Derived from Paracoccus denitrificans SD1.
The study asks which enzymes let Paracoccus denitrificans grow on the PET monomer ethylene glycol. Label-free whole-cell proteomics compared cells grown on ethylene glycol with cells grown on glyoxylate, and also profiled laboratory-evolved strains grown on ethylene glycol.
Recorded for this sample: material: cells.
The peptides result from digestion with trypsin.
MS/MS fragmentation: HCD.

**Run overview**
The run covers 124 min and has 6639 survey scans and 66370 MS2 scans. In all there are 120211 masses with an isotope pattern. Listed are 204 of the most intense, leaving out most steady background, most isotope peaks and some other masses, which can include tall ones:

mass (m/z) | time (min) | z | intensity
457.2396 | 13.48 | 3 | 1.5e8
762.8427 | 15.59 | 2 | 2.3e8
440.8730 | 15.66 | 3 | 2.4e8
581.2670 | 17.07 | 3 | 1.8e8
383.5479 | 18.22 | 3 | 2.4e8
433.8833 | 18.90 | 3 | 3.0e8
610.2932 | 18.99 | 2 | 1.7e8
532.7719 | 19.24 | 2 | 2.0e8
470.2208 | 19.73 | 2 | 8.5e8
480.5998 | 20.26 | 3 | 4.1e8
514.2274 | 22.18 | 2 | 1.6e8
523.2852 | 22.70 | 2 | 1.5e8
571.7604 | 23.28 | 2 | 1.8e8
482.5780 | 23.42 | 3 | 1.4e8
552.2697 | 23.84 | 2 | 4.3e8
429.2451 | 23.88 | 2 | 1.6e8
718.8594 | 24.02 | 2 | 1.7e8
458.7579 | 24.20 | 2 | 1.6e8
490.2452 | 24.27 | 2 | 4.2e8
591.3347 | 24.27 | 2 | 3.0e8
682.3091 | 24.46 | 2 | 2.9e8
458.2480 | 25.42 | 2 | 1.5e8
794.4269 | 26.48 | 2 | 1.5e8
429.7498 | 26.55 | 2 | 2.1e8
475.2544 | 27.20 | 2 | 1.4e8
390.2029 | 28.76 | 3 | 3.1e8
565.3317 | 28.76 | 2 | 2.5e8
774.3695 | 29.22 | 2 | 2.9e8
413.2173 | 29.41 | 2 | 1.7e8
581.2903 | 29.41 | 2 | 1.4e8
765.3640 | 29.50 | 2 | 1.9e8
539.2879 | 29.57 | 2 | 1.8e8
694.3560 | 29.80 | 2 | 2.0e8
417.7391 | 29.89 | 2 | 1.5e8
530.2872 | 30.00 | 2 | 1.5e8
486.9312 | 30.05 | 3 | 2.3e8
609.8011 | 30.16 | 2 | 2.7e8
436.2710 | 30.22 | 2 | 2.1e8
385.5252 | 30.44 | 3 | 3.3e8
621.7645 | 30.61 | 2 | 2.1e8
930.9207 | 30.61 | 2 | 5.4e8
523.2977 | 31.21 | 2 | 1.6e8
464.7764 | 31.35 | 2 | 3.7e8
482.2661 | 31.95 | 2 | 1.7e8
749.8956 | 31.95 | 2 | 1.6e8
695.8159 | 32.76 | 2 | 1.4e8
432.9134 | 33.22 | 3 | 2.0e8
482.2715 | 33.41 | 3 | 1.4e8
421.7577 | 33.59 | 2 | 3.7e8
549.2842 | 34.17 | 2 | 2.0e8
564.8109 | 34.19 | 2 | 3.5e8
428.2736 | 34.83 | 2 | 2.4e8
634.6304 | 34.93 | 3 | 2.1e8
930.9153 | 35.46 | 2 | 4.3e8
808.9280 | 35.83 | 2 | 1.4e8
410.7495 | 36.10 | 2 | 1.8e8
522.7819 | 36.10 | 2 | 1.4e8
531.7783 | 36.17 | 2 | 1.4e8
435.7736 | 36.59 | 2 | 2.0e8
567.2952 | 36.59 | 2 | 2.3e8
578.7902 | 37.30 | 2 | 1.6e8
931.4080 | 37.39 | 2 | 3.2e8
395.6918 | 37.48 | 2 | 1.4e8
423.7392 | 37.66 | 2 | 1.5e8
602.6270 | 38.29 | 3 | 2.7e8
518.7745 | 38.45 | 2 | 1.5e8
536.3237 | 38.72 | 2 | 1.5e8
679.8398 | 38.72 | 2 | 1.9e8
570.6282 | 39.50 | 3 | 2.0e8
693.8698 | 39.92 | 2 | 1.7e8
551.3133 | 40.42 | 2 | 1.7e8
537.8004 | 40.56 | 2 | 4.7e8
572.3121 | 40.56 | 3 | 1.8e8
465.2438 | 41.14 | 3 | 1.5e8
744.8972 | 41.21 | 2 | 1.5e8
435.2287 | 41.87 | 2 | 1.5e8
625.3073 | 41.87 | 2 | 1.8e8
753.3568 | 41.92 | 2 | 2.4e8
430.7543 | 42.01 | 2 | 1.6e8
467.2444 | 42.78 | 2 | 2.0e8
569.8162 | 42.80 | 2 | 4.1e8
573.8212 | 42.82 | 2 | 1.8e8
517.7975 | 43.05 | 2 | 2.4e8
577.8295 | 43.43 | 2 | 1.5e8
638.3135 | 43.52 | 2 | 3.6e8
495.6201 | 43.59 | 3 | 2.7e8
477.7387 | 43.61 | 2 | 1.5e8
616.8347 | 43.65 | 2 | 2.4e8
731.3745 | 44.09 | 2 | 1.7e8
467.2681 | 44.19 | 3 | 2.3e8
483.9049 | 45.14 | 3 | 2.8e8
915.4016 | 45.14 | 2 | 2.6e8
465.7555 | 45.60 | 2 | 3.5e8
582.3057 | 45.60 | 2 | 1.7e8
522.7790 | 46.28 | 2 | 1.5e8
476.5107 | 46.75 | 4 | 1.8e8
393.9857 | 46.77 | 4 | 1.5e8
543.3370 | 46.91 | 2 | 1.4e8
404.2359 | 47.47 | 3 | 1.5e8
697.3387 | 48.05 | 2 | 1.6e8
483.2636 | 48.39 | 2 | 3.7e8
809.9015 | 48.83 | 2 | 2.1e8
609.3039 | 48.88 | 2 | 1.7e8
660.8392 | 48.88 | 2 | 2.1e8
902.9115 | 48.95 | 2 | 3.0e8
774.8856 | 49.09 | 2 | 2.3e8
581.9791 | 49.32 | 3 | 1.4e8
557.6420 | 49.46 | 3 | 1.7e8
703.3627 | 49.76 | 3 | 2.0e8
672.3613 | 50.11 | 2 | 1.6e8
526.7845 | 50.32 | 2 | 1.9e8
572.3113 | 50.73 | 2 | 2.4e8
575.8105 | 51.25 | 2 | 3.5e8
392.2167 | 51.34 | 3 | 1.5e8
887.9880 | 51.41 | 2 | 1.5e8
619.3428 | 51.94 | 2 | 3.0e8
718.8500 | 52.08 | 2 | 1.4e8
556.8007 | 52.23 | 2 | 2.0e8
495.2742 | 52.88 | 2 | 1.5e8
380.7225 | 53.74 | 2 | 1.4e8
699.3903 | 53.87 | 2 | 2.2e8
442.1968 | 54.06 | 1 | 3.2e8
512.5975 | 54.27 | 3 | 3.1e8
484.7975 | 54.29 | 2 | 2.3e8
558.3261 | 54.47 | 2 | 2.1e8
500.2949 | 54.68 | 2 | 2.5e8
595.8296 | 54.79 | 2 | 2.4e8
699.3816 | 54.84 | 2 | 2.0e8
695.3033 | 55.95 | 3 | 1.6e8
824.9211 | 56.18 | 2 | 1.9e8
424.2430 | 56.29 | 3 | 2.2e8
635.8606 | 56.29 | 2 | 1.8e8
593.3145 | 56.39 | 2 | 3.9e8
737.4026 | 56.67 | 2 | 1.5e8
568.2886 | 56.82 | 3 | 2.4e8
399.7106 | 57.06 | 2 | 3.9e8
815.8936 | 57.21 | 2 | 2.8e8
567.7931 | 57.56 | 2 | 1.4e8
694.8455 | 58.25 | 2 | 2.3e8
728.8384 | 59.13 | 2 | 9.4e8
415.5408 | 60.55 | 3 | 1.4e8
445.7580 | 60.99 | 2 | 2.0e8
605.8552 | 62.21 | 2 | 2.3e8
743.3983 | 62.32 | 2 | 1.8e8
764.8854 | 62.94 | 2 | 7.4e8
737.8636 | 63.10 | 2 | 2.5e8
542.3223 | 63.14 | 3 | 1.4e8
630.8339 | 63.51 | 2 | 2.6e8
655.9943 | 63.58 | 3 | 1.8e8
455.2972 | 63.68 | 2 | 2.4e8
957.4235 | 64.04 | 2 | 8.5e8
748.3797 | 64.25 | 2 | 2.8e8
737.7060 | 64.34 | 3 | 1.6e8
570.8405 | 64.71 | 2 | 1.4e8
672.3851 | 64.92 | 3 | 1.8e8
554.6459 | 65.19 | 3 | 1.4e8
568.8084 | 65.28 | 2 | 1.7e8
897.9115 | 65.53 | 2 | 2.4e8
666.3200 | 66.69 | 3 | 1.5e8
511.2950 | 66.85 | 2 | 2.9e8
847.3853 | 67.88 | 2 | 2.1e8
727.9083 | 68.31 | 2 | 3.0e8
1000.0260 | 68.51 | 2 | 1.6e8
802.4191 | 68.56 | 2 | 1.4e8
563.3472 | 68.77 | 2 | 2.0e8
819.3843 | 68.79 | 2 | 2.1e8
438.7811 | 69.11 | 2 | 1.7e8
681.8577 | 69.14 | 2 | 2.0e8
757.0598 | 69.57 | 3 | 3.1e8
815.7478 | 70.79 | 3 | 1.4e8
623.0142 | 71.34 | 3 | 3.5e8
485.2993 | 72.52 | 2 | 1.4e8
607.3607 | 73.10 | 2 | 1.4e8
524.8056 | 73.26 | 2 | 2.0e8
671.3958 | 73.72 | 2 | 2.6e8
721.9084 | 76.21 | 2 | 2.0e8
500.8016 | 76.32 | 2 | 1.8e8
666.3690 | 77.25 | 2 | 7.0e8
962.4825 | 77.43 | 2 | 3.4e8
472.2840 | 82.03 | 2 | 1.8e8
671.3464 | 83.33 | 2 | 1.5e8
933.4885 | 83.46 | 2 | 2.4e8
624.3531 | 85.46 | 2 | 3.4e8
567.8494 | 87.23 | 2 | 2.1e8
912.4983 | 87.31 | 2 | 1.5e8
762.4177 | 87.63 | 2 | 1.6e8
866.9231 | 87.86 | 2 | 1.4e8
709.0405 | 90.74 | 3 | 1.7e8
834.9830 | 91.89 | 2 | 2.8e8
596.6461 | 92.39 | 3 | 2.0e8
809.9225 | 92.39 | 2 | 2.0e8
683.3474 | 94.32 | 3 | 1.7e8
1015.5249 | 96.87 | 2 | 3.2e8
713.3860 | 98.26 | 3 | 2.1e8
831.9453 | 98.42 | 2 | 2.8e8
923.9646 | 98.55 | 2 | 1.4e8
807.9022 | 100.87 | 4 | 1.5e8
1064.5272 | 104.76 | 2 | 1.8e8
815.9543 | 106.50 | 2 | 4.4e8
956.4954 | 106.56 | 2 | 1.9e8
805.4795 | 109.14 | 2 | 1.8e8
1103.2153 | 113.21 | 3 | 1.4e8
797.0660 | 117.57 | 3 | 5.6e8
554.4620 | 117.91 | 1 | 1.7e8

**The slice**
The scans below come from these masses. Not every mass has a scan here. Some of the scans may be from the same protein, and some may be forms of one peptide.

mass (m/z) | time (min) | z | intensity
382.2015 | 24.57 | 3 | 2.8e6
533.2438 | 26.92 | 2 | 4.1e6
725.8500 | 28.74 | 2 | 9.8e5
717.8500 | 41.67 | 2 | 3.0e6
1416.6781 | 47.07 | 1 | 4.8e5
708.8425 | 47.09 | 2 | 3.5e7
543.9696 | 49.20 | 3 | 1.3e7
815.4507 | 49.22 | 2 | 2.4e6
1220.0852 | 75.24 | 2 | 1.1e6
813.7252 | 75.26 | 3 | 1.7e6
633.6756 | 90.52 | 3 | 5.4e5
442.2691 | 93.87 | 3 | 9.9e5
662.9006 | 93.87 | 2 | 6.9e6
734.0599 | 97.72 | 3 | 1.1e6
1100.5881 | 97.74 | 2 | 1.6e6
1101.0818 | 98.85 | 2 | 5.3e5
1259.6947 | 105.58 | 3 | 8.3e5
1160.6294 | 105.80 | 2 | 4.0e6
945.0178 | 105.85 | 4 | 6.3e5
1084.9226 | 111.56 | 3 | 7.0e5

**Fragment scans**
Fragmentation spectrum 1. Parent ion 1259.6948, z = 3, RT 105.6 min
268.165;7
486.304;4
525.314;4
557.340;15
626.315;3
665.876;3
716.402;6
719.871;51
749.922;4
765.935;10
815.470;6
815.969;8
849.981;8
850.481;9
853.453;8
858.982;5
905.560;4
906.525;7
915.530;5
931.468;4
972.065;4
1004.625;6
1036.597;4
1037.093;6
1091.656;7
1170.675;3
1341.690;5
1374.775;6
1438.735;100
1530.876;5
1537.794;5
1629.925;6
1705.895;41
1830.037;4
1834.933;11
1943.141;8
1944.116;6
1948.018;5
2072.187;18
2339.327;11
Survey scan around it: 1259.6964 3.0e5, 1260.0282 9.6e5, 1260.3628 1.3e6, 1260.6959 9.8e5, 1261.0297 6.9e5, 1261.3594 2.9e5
Suggested sequence: VTPARPGLIVSPADGVVSLIEPAVPPAELGMADAPLTR (90%)
From: Phosphatidylserine decarboxylase proenzyme (psd, A1BB59)
Labelled peaks: {"486.304": "y4", "557.340": "y5 +A", "931.468": "y9", "1341.690": "y13", "1438.735": "y14 +P", "719.871": "y14^2", "1537.794": "y15 +V", "1705.895": "y17 +PA", "853.453": "y17^2", "1834.933": "y18 +E", "1948.018": "y19 +I", "525.314": "b5", "905.560": "b9", "1004.625": "b10 +V", "1091.656": "b11 +S", "1374.775": "b14 +PAD", "716.402": "b15^2 +G", "1530.876": "b16 +V", "765.935": "b16^2", "1629.925": "b17 +V", "815.470": "b17^2", "858.982": "b18^2 +S", "1830.037": "b19 +L", "915.530": "b19^2", "1943.141": "b20 +I", "972.065": "b20^2", "2072.187": "b21 +E", "1036.597": "b21^2", "2339.327": "b24 +PAV", "849.981": "b18-18^2", "850.481": "b18-17^2", "906.525": "b19-18^2", "268.165": "int(PGL)", "815.969": "b17^2 M+1", "1037.093": "b21^2 M+1"}

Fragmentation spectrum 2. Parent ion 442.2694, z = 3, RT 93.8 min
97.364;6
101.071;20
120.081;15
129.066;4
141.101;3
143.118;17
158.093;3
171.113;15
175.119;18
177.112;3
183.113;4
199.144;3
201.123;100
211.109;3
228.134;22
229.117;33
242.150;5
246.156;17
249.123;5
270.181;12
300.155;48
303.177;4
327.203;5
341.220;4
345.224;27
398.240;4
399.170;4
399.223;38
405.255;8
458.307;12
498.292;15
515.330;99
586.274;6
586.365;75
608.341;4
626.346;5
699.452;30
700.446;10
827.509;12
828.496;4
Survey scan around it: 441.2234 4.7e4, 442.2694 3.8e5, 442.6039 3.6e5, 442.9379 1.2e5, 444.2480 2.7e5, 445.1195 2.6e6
Suggested sequence: DLAVVQIAGLVAR (99%)
From: Phosphatidylserine decarboxylase proenzyme (psd, A1BB59)
Labelled peaks: {"175.119": "y1 +R", "246.156": "y2 +A", "345.224": "y3 +V", "458.307": "y4 +L", "515.330": "y5 +G", "586.365": "y6 +A", "699.452": "y7 +I", "827.509": "y8 +Q", "229.117": "b2 +DL", "300.155": "b3 +A", "399.223": "b4 +V", "498.292": "b5 +V", "626.346": "b6 +Q", "158.093": "y1-17", "211.109": "b2-18", "608.341": "b6-18", "201.123": "a2", "129.066": "int(AG)", "143.118": "int(AV-28)", "171.113": "int(AV)", "199.144": "int(VV)", "228.134": "int(VQ)", "242.150": "int(QI)", "270.181": "int(AVV)", "327.203": "int(VVQ)", "341.220": "int(VQI)", "398.240": "int(AVVQ)", "101.071": "immonium Q"}

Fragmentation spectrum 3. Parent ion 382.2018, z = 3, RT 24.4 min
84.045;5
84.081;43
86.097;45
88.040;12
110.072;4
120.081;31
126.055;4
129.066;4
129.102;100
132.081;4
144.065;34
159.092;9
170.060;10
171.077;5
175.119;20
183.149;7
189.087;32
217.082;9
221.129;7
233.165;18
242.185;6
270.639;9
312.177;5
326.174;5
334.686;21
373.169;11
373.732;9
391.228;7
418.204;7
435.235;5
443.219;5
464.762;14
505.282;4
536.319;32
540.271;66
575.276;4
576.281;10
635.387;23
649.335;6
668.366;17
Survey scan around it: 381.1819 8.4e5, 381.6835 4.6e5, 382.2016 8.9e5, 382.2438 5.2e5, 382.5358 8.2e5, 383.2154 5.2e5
Suggested sequence: DTFIKPMHR (99%)
From: Phosphatidylserine decarboxylase proenzyme (psd, A1BB59)
Labelled peaks: {"175.119": "y1 +R", "312.177": "y2 +H", "443.219": "y3 +M", "540.271": "y4 +P", "270.639": "y4^2", "668.366": "y5 +K", "334.686": "y5^2", "391.228": "y6^2 +I", "464.762": "y7^2 +F", "217.082": "b2 +DT", "326.174": "y5-17^2", "88.040": "a1", "189.087": "a2", "242.185": "int(IK)", "84.081": "immonium K-17", "86.097": "immonium L/I", "110.072": "immonium H", "120.081": "immonium F"}

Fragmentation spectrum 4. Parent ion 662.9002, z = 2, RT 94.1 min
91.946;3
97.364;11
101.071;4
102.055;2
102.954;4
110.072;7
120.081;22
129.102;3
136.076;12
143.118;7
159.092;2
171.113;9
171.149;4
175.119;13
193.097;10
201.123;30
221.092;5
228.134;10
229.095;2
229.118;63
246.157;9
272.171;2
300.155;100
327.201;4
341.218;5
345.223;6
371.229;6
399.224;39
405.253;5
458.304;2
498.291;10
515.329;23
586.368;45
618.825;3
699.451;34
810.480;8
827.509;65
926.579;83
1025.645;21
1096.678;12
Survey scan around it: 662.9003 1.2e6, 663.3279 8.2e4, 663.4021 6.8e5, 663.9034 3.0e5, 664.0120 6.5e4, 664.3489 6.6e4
Same neutral mass as scan 2, in a different charge state and at about the same time. Shared peaks include scan 2's y1, y2, y3, y4, y5, y6, y7 and y8.
Suggested sequence: DLAVVQIAGLVAR (99%)
From: Phosphatidylserine decarboxylase proenzyme (psd, A1BB59)
Labelled peaks: {"175.119": "y1 +R", "246.157": "y2 +A", "345.223": "y3 +V", "458.304": "y4 +L", "515.329": "y5 +G", "586.368": "y6 +A", "699.451": "y7 +I", "827.509": "y8 +Q", "926.579": "y9 +V", "1025.645": "y10 +V", "1096.678": "y11 +A", "229.118": "b2 +DL", "300.155": "b3 +A", "399.224": "b4 +V", "498.291": "b5 +V", "201.123": "a2", "371.229": "a4", "143.118": "int(AV-28)", "171.113": "int(AV)", "228.134": "int(VQ)", "327.201": "int(VVQ)", "341.218": "int(VQI)", "101.071": "immonium Q"}

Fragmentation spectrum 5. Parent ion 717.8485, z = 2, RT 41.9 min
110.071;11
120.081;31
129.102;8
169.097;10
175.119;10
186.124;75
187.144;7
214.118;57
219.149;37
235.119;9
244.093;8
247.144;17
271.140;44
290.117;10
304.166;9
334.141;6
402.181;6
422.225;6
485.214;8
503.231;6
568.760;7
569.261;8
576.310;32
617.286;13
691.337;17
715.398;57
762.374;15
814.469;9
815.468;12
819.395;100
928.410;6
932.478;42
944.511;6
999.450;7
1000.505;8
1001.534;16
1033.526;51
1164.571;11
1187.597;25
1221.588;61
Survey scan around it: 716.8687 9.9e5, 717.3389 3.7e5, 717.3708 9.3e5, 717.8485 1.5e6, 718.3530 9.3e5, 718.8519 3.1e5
Suggested sequence: NVGMTIGADGSISGR (90%)
From: DUF306 domain-containing protein (Pden_2839, A1B5X9)
Labelled peaks: {"175.119": "y1 +R", "576.310": "y6", "691.337": "y7 +D", "762.374": "y8 +A", "819.395": "y9 +G", "932.478": "y10 +I", "1033.526": "y11 +T", "1164.571": "y12 +M", "1221.588": "y13 +G", "214.118": "b2 +NV", "271.140": "b3 +G", "402.181": "b4 +M", "503.231": "b5 +T", "485.214": "b5-18", "186.124": "a2", "244.093": "int(GAD)", "290.117": "int(GMT)"}

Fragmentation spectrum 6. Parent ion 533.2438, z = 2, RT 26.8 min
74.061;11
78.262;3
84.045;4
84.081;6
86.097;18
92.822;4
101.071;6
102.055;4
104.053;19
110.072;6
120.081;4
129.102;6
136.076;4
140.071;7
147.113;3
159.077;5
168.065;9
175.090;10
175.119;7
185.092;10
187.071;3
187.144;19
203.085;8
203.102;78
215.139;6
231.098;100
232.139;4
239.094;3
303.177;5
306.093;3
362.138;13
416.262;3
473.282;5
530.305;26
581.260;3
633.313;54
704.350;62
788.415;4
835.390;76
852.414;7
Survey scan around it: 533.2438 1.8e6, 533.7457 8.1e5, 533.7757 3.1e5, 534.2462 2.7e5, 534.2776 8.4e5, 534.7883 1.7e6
Suggested sequence: TEMACGGLAGR (90%)
From: DUF306 domain-containing protein (Pden_2839, A1B5X9)
Labelled peaks: {"175.119": "y1 +R", "232.139": "y2 +G", "303.177": "y3 +A", "416.262": "y4 +L", "473.282": "y5 +G", "530.305": "y6 +G", "633.313": "y7 +C", "704.350": "y8 +A", "835.390": "y9 +M", "231.098": "b2 +TE", "362.138": "b3 +M", "74.061": "a1", "203.102": "a2", "175.090": "int(MA-28)", "203.085": "int(MA)", "306.093": "int(MAC)", "84.045": "immonium E-18", "86.097": "immonium L/I", "102.055": "immonium E", "104.053": "immonium M"}

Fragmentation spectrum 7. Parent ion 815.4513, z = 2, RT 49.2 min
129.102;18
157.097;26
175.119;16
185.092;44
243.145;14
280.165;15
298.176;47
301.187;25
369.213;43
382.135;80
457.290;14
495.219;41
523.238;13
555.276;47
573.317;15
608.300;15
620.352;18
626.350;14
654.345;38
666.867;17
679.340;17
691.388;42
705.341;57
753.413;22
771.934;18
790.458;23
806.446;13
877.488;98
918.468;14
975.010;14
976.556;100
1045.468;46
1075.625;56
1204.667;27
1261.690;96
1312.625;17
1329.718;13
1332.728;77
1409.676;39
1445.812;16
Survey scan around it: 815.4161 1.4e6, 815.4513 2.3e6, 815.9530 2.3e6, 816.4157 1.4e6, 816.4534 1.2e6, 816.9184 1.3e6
Suggested sequence: SPIAGEVVSVAYRPGK (99%)
From: Phosphatidylserine decarboxylase proenzyme (psd, A1BB59)
Labelled peaks: {"301.187": "y3 +PGK", "457.290": "y4 +R", "620.352": "y5 +Y", "691.388": "y6 +A", "790.458": "y7 +V", "877.488": "y8 +S", "976.556": "y9 +V", "1075.625": "y10 +V", "1204.667": "y11 +E", "1261.690": "y12 +G", "1332.728": "y13 +A", "666.867": "y13^2", "1445.812": "y14 +I", "771.934": "y15^2 +P", "185.092": "b2 +SP", "298.176": "b3 +I", "369.213": "b4 +A", "555.276": "b6 +GE", "654.345": "b7 +V", "753.413": "b8 +V", "1329.718": "b13", "129.102": "y1-18", "280.165": "b3-18", "157.097": "a2", "626.350": "a7", "806.446": "precursor-18^2"}

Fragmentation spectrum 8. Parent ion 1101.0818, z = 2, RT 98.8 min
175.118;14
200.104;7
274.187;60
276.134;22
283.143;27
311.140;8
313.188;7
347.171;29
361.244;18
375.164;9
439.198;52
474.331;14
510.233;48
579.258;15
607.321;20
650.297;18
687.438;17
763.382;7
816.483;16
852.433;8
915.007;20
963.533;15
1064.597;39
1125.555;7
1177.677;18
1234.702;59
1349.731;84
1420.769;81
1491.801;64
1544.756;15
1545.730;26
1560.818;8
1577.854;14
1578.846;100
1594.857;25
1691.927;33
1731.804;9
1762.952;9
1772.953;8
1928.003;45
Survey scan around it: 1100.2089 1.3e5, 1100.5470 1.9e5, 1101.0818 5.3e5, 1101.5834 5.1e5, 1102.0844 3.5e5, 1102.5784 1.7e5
Suggested sequence: YFQALSAAN[+0.9840]GITFEGGVLTIK (99%)
From: DUF306 domain-containing protein (Pden_2839, A1B5X9)
Labelled peaks: {"361.244": "y3 +TIK", "474.331": "y4 +L", "687.438": "y7 +GGV", "816.483": "y8 +E", "963.533": "y9 +F", "1064.597": "y10 +T", "1177.677": "y11 +I", "1234.702": "y12 +G", "1349.731": "y13 +N[+0.9840]", "1420.769": "y14 +A", "1491.801": "y15 +A", "1578.846": "y16 +S", "1691.927": "y17 +L", "1762.952": "y18 +A", "311.140": "b2 +YF", "439.198": "b3 +Q", "510.233": "b4 +A", "852.433": "b8", "1560.818": "y16-18", "763.382": "b7-18", "283.143": "a2", "200.104": "int(QA)", "276.134": "int(FQ)", "313.188": "int(QAL)", "347.171": "int(FQA)"}

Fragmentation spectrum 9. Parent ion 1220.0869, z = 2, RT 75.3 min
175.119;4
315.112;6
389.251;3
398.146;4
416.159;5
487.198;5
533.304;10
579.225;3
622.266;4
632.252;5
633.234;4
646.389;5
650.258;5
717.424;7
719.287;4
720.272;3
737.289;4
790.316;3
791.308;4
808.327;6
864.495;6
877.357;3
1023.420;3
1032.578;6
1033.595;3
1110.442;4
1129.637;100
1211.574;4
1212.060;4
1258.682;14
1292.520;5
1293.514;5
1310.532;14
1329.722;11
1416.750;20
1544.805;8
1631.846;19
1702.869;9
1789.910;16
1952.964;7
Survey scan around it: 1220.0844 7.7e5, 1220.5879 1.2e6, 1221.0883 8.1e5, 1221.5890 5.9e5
Suggested sequence: APCNTYSASQSAEPPAFALGSLTR (90%)
From: DUF306 domain-containing protein (Pden_2839, A1B5X9)
Labelled peaks: {"175.119": "y1 +R", "389.251": "y3 +LT", "533.304": "y5 +GS", "646.389": "y6 +L", "717.424": "y7 +A", "864.495": "y8 +F", "1032.578": "y10 +PA", "1129.637": "y11 +P", "1258.682": "y12 +E", "1329.722": "y13 +A", "1416.750": "y14 +S", "1544.805": "y15 +Q", "1631.846": "y16 +S", "1702.869": "y17 +A", "1789.910": "y18 +S", "1952.964": "y19 +Y", "487.198": "b5", "650.258": "b6 +Y", "737.289": "b7 +S", "808.327": "b8 +A", "1023.420": "b10 +SQ", "1110.442": "b11 +S", "1310.532": "b13 +AE", "632.252": "b6-18", "633.234": "b6-17", "719.287": "b7-18", "720.272": "b7-17", "790.316": "b8-18", "791.308": "b8-17", "877.357": "b9-18", "1292.520": "b13-18", "1293.514": "b13-17", "622.266": "a6", "1211.574": "precursor-17^2", "315.112": "int(PCN)", "416.159": "int(PCNT)", "579.225": "int(PCNTY)"}

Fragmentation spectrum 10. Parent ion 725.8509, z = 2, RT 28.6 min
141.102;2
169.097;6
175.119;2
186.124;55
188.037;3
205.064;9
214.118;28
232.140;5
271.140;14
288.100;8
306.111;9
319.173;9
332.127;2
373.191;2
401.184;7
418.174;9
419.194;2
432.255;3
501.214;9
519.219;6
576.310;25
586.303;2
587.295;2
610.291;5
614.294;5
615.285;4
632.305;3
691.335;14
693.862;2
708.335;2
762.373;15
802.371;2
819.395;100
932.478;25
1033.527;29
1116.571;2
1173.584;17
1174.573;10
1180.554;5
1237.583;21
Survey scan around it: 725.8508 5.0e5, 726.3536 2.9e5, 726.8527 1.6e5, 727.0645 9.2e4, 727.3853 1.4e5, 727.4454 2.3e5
Relative to scan 5, the neutral mass is about 16.00 Da heavier. Shared peaks include that scan's b3, y1, y6, y7, y8, y9, y10 and y11. Shifted by that mass: scan 5's y12 to 1180.554, y13 to 1237.583.
Suggested sequence: NVGM[+15.9949]TIGADGSISGR (99%)
From: DUF306 domain-containing protein (Pden_2839, A1B5X9)
Labelled peaks: {"175.119": "y1 +R", "232.140": "y2 +G", "319.173": "y3 +S", "432.255": "y4 +I", "576.310": "y6 +GS", "691.335": "y7 +D", "762.373": "y8 +A", "819.395": "y9 +G", "932.478": "y10 +I", "1033.527": "y11 +T", "1180.554": "y12 +M[+15.9949]", "1237.583": "y13 +G", "214.118": "b2 +NV", "271.140": "b3 +G", "418.174": "b4 +M[+15.9949]", "519.219": "b5 +T", "632.305": "b6 +I", "802.371": "y9-17", "1173.584": "y13-64", "610.291": "y13-18^2", "501.214": "b5-18", "614.294": "b6-18", "615.285": "b6-17", "186.124": "a2", "205.064": "int(GM[+15.9949])", "288.100": "int(GM[+15.9949]T-18)", "306.111": "int(GM[+15.9949]T)", "419.194": "int(GM[+15.9949]TI)"}

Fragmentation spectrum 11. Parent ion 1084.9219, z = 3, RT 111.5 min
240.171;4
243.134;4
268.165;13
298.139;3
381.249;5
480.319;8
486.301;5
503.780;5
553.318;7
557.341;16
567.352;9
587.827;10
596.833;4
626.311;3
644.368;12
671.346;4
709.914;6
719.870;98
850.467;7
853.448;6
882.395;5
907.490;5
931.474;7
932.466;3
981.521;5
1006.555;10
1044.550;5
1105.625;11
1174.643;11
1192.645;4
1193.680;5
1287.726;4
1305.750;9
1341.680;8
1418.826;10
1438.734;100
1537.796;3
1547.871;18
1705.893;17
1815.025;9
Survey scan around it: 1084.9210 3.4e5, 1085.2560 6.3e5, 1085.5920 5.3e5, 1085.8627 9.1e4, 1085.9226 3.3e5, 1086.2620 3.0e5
Against scan 1, the neutral mass is about 524.32 Da lighter. Shared peaks include that scan's y5, y9, y13, y14, y14^2, y15, y17 and y17^2. Moved by the same mass: that scan's b9 to 381.249 (b4 here), b14 to 850.467 (b9 here), b16 to 1006.555 (b11 here), b17 to 1105.625 (b12 here), b20 to 1418.826 (b15 here).
Suggested sequence: PGLIVSPADGVVSLIEPAVPPAELGMADAPLTR (99%)
From: Phosphatidylserine decarboxylase proenzyme (psd, A1BB59)
Labelled peaks: {"486.301": "y4", "557.341": "y5 +A", "931.474": "y9", "1044.550": "y10 +L", "1341.680": "y13 +PAE", "671.346": "y13^2", "1438.734": "y14 +P", "719.870": "y14^2", "1537.796": "y15 +V", "1705.893": "y17 +PA", "853.448": "y17^2", "268.165": "b3 +PGL", "381.249": "b4 +I", "480.319": "b5 +V", "567.352": "b6 +S", "850.467": "b9 +PAD", "907.490": "b10 +G", "1006.555": "b11 +V", "1105.625": "b12 +V", "1305.750": "b14 +SL", "1418.826": "b15 +I", "1547.871": "b16 +E", "1815.025": "b19 +PAV", "1174.643": "b13-18", "1287.726": "b14-18", "240.171": "a3", "243.134": "int(IE)", "298.139": "int(EPA)"}

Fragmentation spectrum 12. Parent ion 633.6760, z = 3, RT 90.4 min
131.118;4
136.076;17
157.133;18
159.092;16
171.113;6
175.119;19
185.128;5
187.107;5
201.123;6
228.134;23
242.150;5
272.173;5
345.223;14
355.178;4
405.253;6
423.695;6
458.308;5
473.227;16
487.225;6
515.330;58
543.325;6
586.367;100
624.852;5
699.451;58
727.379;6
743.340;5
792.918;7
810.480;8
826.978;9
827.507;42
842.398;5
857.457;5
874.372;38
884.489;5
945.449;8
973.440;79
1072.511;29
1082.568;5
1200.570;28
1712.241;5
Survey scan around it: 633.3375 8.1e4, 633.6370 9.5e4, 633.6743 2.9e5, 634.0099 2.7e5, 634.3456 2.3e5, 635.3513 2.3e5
Against scan 2, this peptide measures about 574.22 Da heavier. Recurring here: that scan's y1, y3, y4, y5, y6, y7 and y8. Moved by the same mass: scan 2's b3 to 874.372 (b8 here), b4 to 973.440 (b9 here), b5 to 1072.511 (b10 here), b6 to 1200.570 (b11 here).
Suggested sequence: MDDGRDLAVVQIAGLVAR (99%)
From: Phosphatidylserine decarboxylase proenzyme (psd, A1BB59)
Labelled peaks: {"175.119": "y1 +R", "345.223": "y3 +VA", "458.308": "y4 +L", "515.330": "y5 +G", "586.367": "y6 +A", "699.451": "y7 +I", "827.507": "y8 +Q", "826.978": "y16^2", "884.489": "y17^2 +D", "874.372": "b8", "973.440": "b9 +V", "487.225": "b9^2", "1072.511": "b10 +V", "1200.570": "b11 +Q", "810.480": "y8-17", "945.449": "a9", "157.133": "int(LA-28)", "171.113": "int(AV)", "185.128": "int(LA)", "228.134": "int(VQ)", "242.150": "int(QI)"}

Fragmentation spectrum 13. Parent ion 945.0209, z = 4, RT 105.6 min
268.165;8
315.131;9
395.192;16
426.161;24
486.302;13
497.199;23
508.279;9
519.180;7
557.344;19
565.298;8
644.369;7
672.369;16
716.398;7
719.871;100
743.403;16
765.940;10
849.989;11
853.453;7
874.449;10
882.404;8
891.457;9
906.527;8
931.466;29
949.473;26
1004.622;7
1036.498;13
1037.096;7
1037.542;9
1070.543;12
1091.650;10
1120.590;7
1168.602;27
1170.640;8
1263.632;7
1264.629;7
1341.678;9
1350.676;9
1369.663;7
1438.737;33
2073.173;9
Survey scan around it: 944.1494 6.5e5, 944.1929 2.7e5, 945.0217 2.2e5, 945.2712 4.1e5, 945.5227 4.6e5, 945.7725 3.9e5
The same neutral mass as scan 1, in a different charge state and at about the same time. Recurring here: scan 1's b16^2, y4, y5, y9, y13, y14, y14^2 and y17^2.
Suggested sequence: VTPARPGLIVSPADGVVSLIEPAVPPAELGMADAPLTR (90%)
From: Phosphatidylserine decarboxylase proenzyme (psd, A1BB59)
Labelled peaks: {"486.302": "y4", "557.344": "y5 +A", "672.369": "y6 +D", "743.403": "y7 +A", "874.449": "y8 +M", "931.466": "y9 +G", "1341.678": "y13", "1438.737": "y14 +P", "719.871": "y14^2", "853.453": "y17^2 +PAV", "1004.622": "b10", "1091.650": "b11 +S", "716.398": "b15^2", "765.940": "b16^2 +V", "508.279": "b5-17", "849.989": "b18-18^2", "906.527": "b19-18^2", "268.165": "int(PGL)", "395.192": "int(PPAE)", "565.298": "int(PPAELG)"}

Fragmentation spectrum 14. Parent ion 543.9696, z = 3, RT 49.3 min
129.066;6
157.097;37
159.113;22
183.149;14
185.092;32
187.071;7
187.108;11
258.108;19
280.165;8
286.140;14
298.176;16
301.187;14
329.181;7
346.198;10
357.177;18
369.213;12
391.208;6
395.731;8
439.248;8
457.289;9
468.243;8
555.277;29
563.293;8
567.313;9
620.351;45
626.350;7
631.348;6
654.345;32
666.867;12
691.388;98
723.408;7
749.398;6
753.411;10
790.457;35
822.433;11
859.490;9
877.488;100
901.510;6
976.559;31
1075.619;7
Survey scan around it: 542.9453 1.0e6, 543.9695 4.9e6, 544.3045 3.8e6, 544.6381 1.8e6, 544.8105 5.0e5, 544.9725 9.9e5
Same neutral mass as scan 7, in a different charge state and at about the same time. The peaks in common include that scan's y4, y5, y6, y7, y8, y9, y10 and y13^2.
Suggested sequence: SPIAGEVVSVAYRPGK (98%)
From: Phosphatidylserine decarboxylase proenzyme (psd, A1BB59)
Labelled peaks: {"301.187": "y3 +PGK", "457.289": "y4 +R", "620.351": "y5 +Y", "691.388": "y6 +A", "346.198": "y6^2", "790.457": "y7 +V", "395.731": "y7^2", "877.488": "y8 +S", "439.248": "y8^2", "976.559": "y9 +V", "1075.619": "y10 +V", "631.348": "y12^2 +GE", "666.867": "y13^2 +A", "723.408": "y14^2 +I", "185.092": "b2 +SP", "298.176": "b3 +I", "369.213": "b4 +A", "555.277": "b6 +GE", "654.345": "b7 +V", "753.411": "b8 +V", "187.108": "y2-17", "280.165": "b3-18", "822.433": "b9-18", "157.097": "a2", "626.350": "a7", "129.066": "int(AG)", "187.071": "int(GE)", "258.108": "int(AGE)", "286.140": "int(GEV)", "357.177": "int(AGEV)", "391.208": "int(AYR)", "468.243": "int(PIAGE)", "567.313": "int(PIAGEV)"}

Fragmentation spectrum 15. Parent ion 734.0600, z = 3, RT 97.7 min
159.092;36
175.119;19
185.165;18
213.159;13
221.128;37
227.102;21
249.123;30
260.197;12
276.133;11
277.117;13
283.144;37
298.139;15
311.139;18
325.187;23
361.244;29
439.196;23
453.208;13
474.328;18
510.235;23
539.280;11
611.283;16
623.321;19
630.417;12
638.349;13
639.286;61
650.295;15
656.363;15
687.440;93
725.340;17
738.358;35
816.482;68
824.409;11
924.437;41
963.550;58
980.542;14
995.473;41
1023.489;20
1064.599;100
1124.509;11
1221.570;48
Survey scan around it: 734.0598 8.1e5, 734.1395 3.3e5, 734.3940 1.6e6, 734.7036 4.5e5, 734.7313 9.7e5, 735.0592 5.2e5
Against scan 8, the neutral mass is about 0.99 Da lighter. Recurring here: that scan's b3, b4, y3, y4, y7, y8, y9 and y10.
Suggested sequence: YFQALSAANGITFEGGVLTIK (99%)
From: DUF306 domain-containing protein (Pden_2839, A1B5X9)
Labelled peaks: {"260.197": "y2 +IK", "361.244": "y3 +T", "474.328": "y4 +L", "630.417": "y6 +GV", "687.440": "y7 +G", "816.482": "y8 +E", "963.550": "y9 +F", "1064.599": "y10 +T", "311.139": "b2 +YF", "439.196": "b3 +Q", "510.235": "b4 +A", "623.321": "b5 +L", "1023.489": "b10", "283.144": "a2", "221.128": "int(TF-28)", "249.123": "int(TF)", "276.133": "int(FQ)", "277.117": "int(FE)"}
Likely co-fragmented peptide: VLGTVGEPINPEAWVWYDR, 3+, precursor 734.37. Ions: y1 175.119, b2 213.159, y3 453.208, y4 639.286, b7 656.363, y5 738.358, y6 924.437, b10 980.542, y7 995.473, y8 1124.509, y9 1221.570

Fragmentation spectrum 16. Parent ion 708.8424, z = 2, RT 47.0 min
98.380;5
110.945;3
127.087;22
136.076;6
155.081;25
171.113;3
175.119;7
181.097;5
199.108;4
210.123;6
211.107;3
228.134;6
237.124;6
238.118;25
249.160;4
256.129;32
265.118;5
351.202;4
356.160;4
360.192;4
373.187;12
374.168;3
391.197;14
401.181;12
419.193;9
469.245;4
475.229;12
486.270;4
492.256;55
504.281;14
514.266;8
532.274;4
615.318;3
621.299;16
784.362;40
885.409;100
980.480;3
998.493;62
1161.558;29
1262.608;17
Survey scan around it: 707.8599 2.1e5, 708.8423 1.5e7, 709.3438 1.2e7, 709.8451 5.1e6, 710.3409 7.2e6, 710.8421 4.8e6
Suggested sequence: GPTYLTYEPGYR (99%)
From: DUF306 domain-containing protein (Pden_2839, A1B5X9)
Labelled peaks: {"175.119": "y1 +R", "492.256": "y4 +PGY", "621.299": "y5 +E", "784.362": "y6 +Y", "885.409": "y7 +T", "998.493": "y8 +L", "1161.558": "y9 +Y", "1262.608": "y10 +T", "155.081": "b2 +GP", "256.129": "b3 +T", "419.193": "b4 +Y", "532.274": "b5 +L", "475.229": "y4-17", "980.480": "y8-18", "238.118": "b3-18", "401.181": "b4-18", "514.266": "b5-18", "615.318": "b6-18", "127.087": "a2", "228.134": "a3", "391.197": "a4", "504.281": "a5", "171.113": "int(PT-28)", "181.097": "int(PT-18)", "199.108": "int(PT)", "237.124": "int(TY-28)", "265.118": "int(TY)", "136.076": "immonium Y"}

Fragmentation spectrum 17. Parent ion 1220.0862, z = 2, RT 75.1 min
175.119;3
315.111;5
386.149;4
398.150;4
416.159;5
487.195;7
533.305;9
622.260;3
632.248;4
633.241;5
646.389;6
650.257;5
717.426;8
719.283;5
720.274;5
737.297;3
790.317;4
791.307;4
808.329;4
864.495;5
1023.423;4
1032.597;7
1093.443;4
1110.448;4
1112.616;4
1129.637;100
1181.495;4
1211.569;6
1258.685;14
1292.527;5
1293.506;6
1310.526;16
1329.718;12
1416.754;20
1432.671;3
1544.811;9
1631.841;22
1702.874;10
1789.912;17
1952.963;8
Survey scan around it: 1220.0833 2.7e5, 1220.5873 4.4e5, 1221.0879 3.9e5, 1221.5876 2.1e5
The same precursor as scan 9 and at about the same time. Recurring here: scan 9's y12, y13, y14, y15, y16, y17, y18 and y19.
Suggested sequence: APCNTYSASQSAEPPAFALGSLTR (90%)
From: DUF306 domain-containing protein (Pden_2839, A1B5X9)
Labelled peaks: {"175.119": "y1 +R", "533.305": "y5", "646.389": "y6 +L", "717.426": "y7 +A", "864.495": "y8 +F", "1032.597": "y10 +PA", "1129.637": "y11 +P", "1258.685": "y12 +E", "1329.718": "y13 +A", "1416.754": "y14 +S", "1544.811": "y15 +Q", "1631.841": "y16 +S", "1702.874": "y17 +A", "1789.912": "y18 +S", "1952.963": "y19 +Y", "386.149": "b4", "487.195": "b5 +T", "650.257": "b6 +Y", "737.297": "b7 +S", "808.329": "b8 +A", "1023.423": "b10 +SQ", "1110.448": "b11 +S", "1181.495": "b12 +A", "1310.526": "b13 +E", "1112.616": "y11-17", "632.248": "b6-18", "633.241": "b6-17", "719.283": "b7-18", "720.274": "b7-17", "790.317": "b8-18", "791.307": "b8-17", "1093.443": "b11-17", "1292.527": "b13-18", "1293.506": "b13-17", "1211.569": "precursor-17^2", "315.111": "int(PCN)", "416.159": "int(PCNT)"}

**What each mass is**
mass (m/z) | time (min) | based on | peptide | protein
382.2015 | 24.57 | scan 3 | DTFIKPMHR | psd
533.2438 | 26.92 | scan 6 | TEMACGGLAGR | DUF306 domain-containing protein (A1B5X9)
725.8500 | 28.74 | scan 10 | NVGM[+15.9949]TIGADGSISGR | DUF306 domain-containing protein (A1B5X9)
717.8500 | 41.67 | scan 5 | NVGMTIGADGSISGR | DUF306 domain-containing protein (A1B5X9)
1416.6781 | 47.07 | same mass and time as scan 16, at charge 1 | GPTYLTYEPGYR | DUF306 domain-containing protein (A1B5X9)
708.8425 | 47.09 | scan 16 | GPTYLTYEPGYR | DUF306 domain-containing protein (A1B5X9)
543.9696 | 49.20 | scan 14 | SPIAGEVVSVAYRPGK | psd
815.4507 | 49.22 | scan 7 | SPIAGEVVSVAYRPGK | psd
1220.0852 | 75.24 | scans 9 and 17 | APCNTYSASQSAEPPAFALGSLTR | DUF306 domain-containing protein (A1B5X9)
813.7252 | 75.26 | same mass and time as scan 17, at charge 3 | APCNTYSASQSAEPPAFALGSLTR | DUF306 domain-containing protein (A1B5X9)
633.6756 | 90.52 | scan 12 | MDDGRDLAVVQIAGLVAR | psd
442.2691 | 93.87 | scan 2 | DLAVVQIAGLVAR | psd
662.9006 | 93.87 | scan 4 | DLAVVQIAGLVAR | psd
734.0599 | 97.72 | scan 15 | YFQALSAANGITFEGGVLTIK | DUF306 domain-containing protein (A1B5X9)
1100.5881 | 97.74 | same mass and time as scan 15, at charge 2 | YFQALSAANGITFEGGVLTIK | DUF306 domain-containing protein (A1B5X9)
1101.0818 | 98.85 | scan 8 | YFQALSAAN[+0.9840]GITFEGGVLTIK | DUF306 domain-containing protein (A1B5X9)
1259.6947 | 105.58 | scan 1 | VTPARPGLIVSPADGVVSLIEPAVPPAELGMADAPLTR | psd
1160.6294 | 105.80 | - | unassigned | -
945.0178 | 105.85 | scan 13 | VTPARPGLIVSPADGVVSLIEPAVPPAELGMADAPLTR | psd
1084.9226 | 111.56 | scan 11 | PGLIVSPADGVVSLIEPAVPPAELGMADAPLTR | psd

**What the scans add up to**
- Scans 1, 2, 3, 4, 7, 11, 12, 13 and 14: 6 peptides of Phosphatidylserine decarboxylase proenzyme (psd, A1BB59). These scans cover residues 5-13, 57-94, 109-124 and 146-163 of its 226 residues.
- Scans 5, 6, 8, 9, 10, 15, 16 and 17: 5 peptides of DUF306 domain-containing protein (Pden_2839, A1B5X9). These scans cover residues 51-100 and 105-137 of its 139 residues.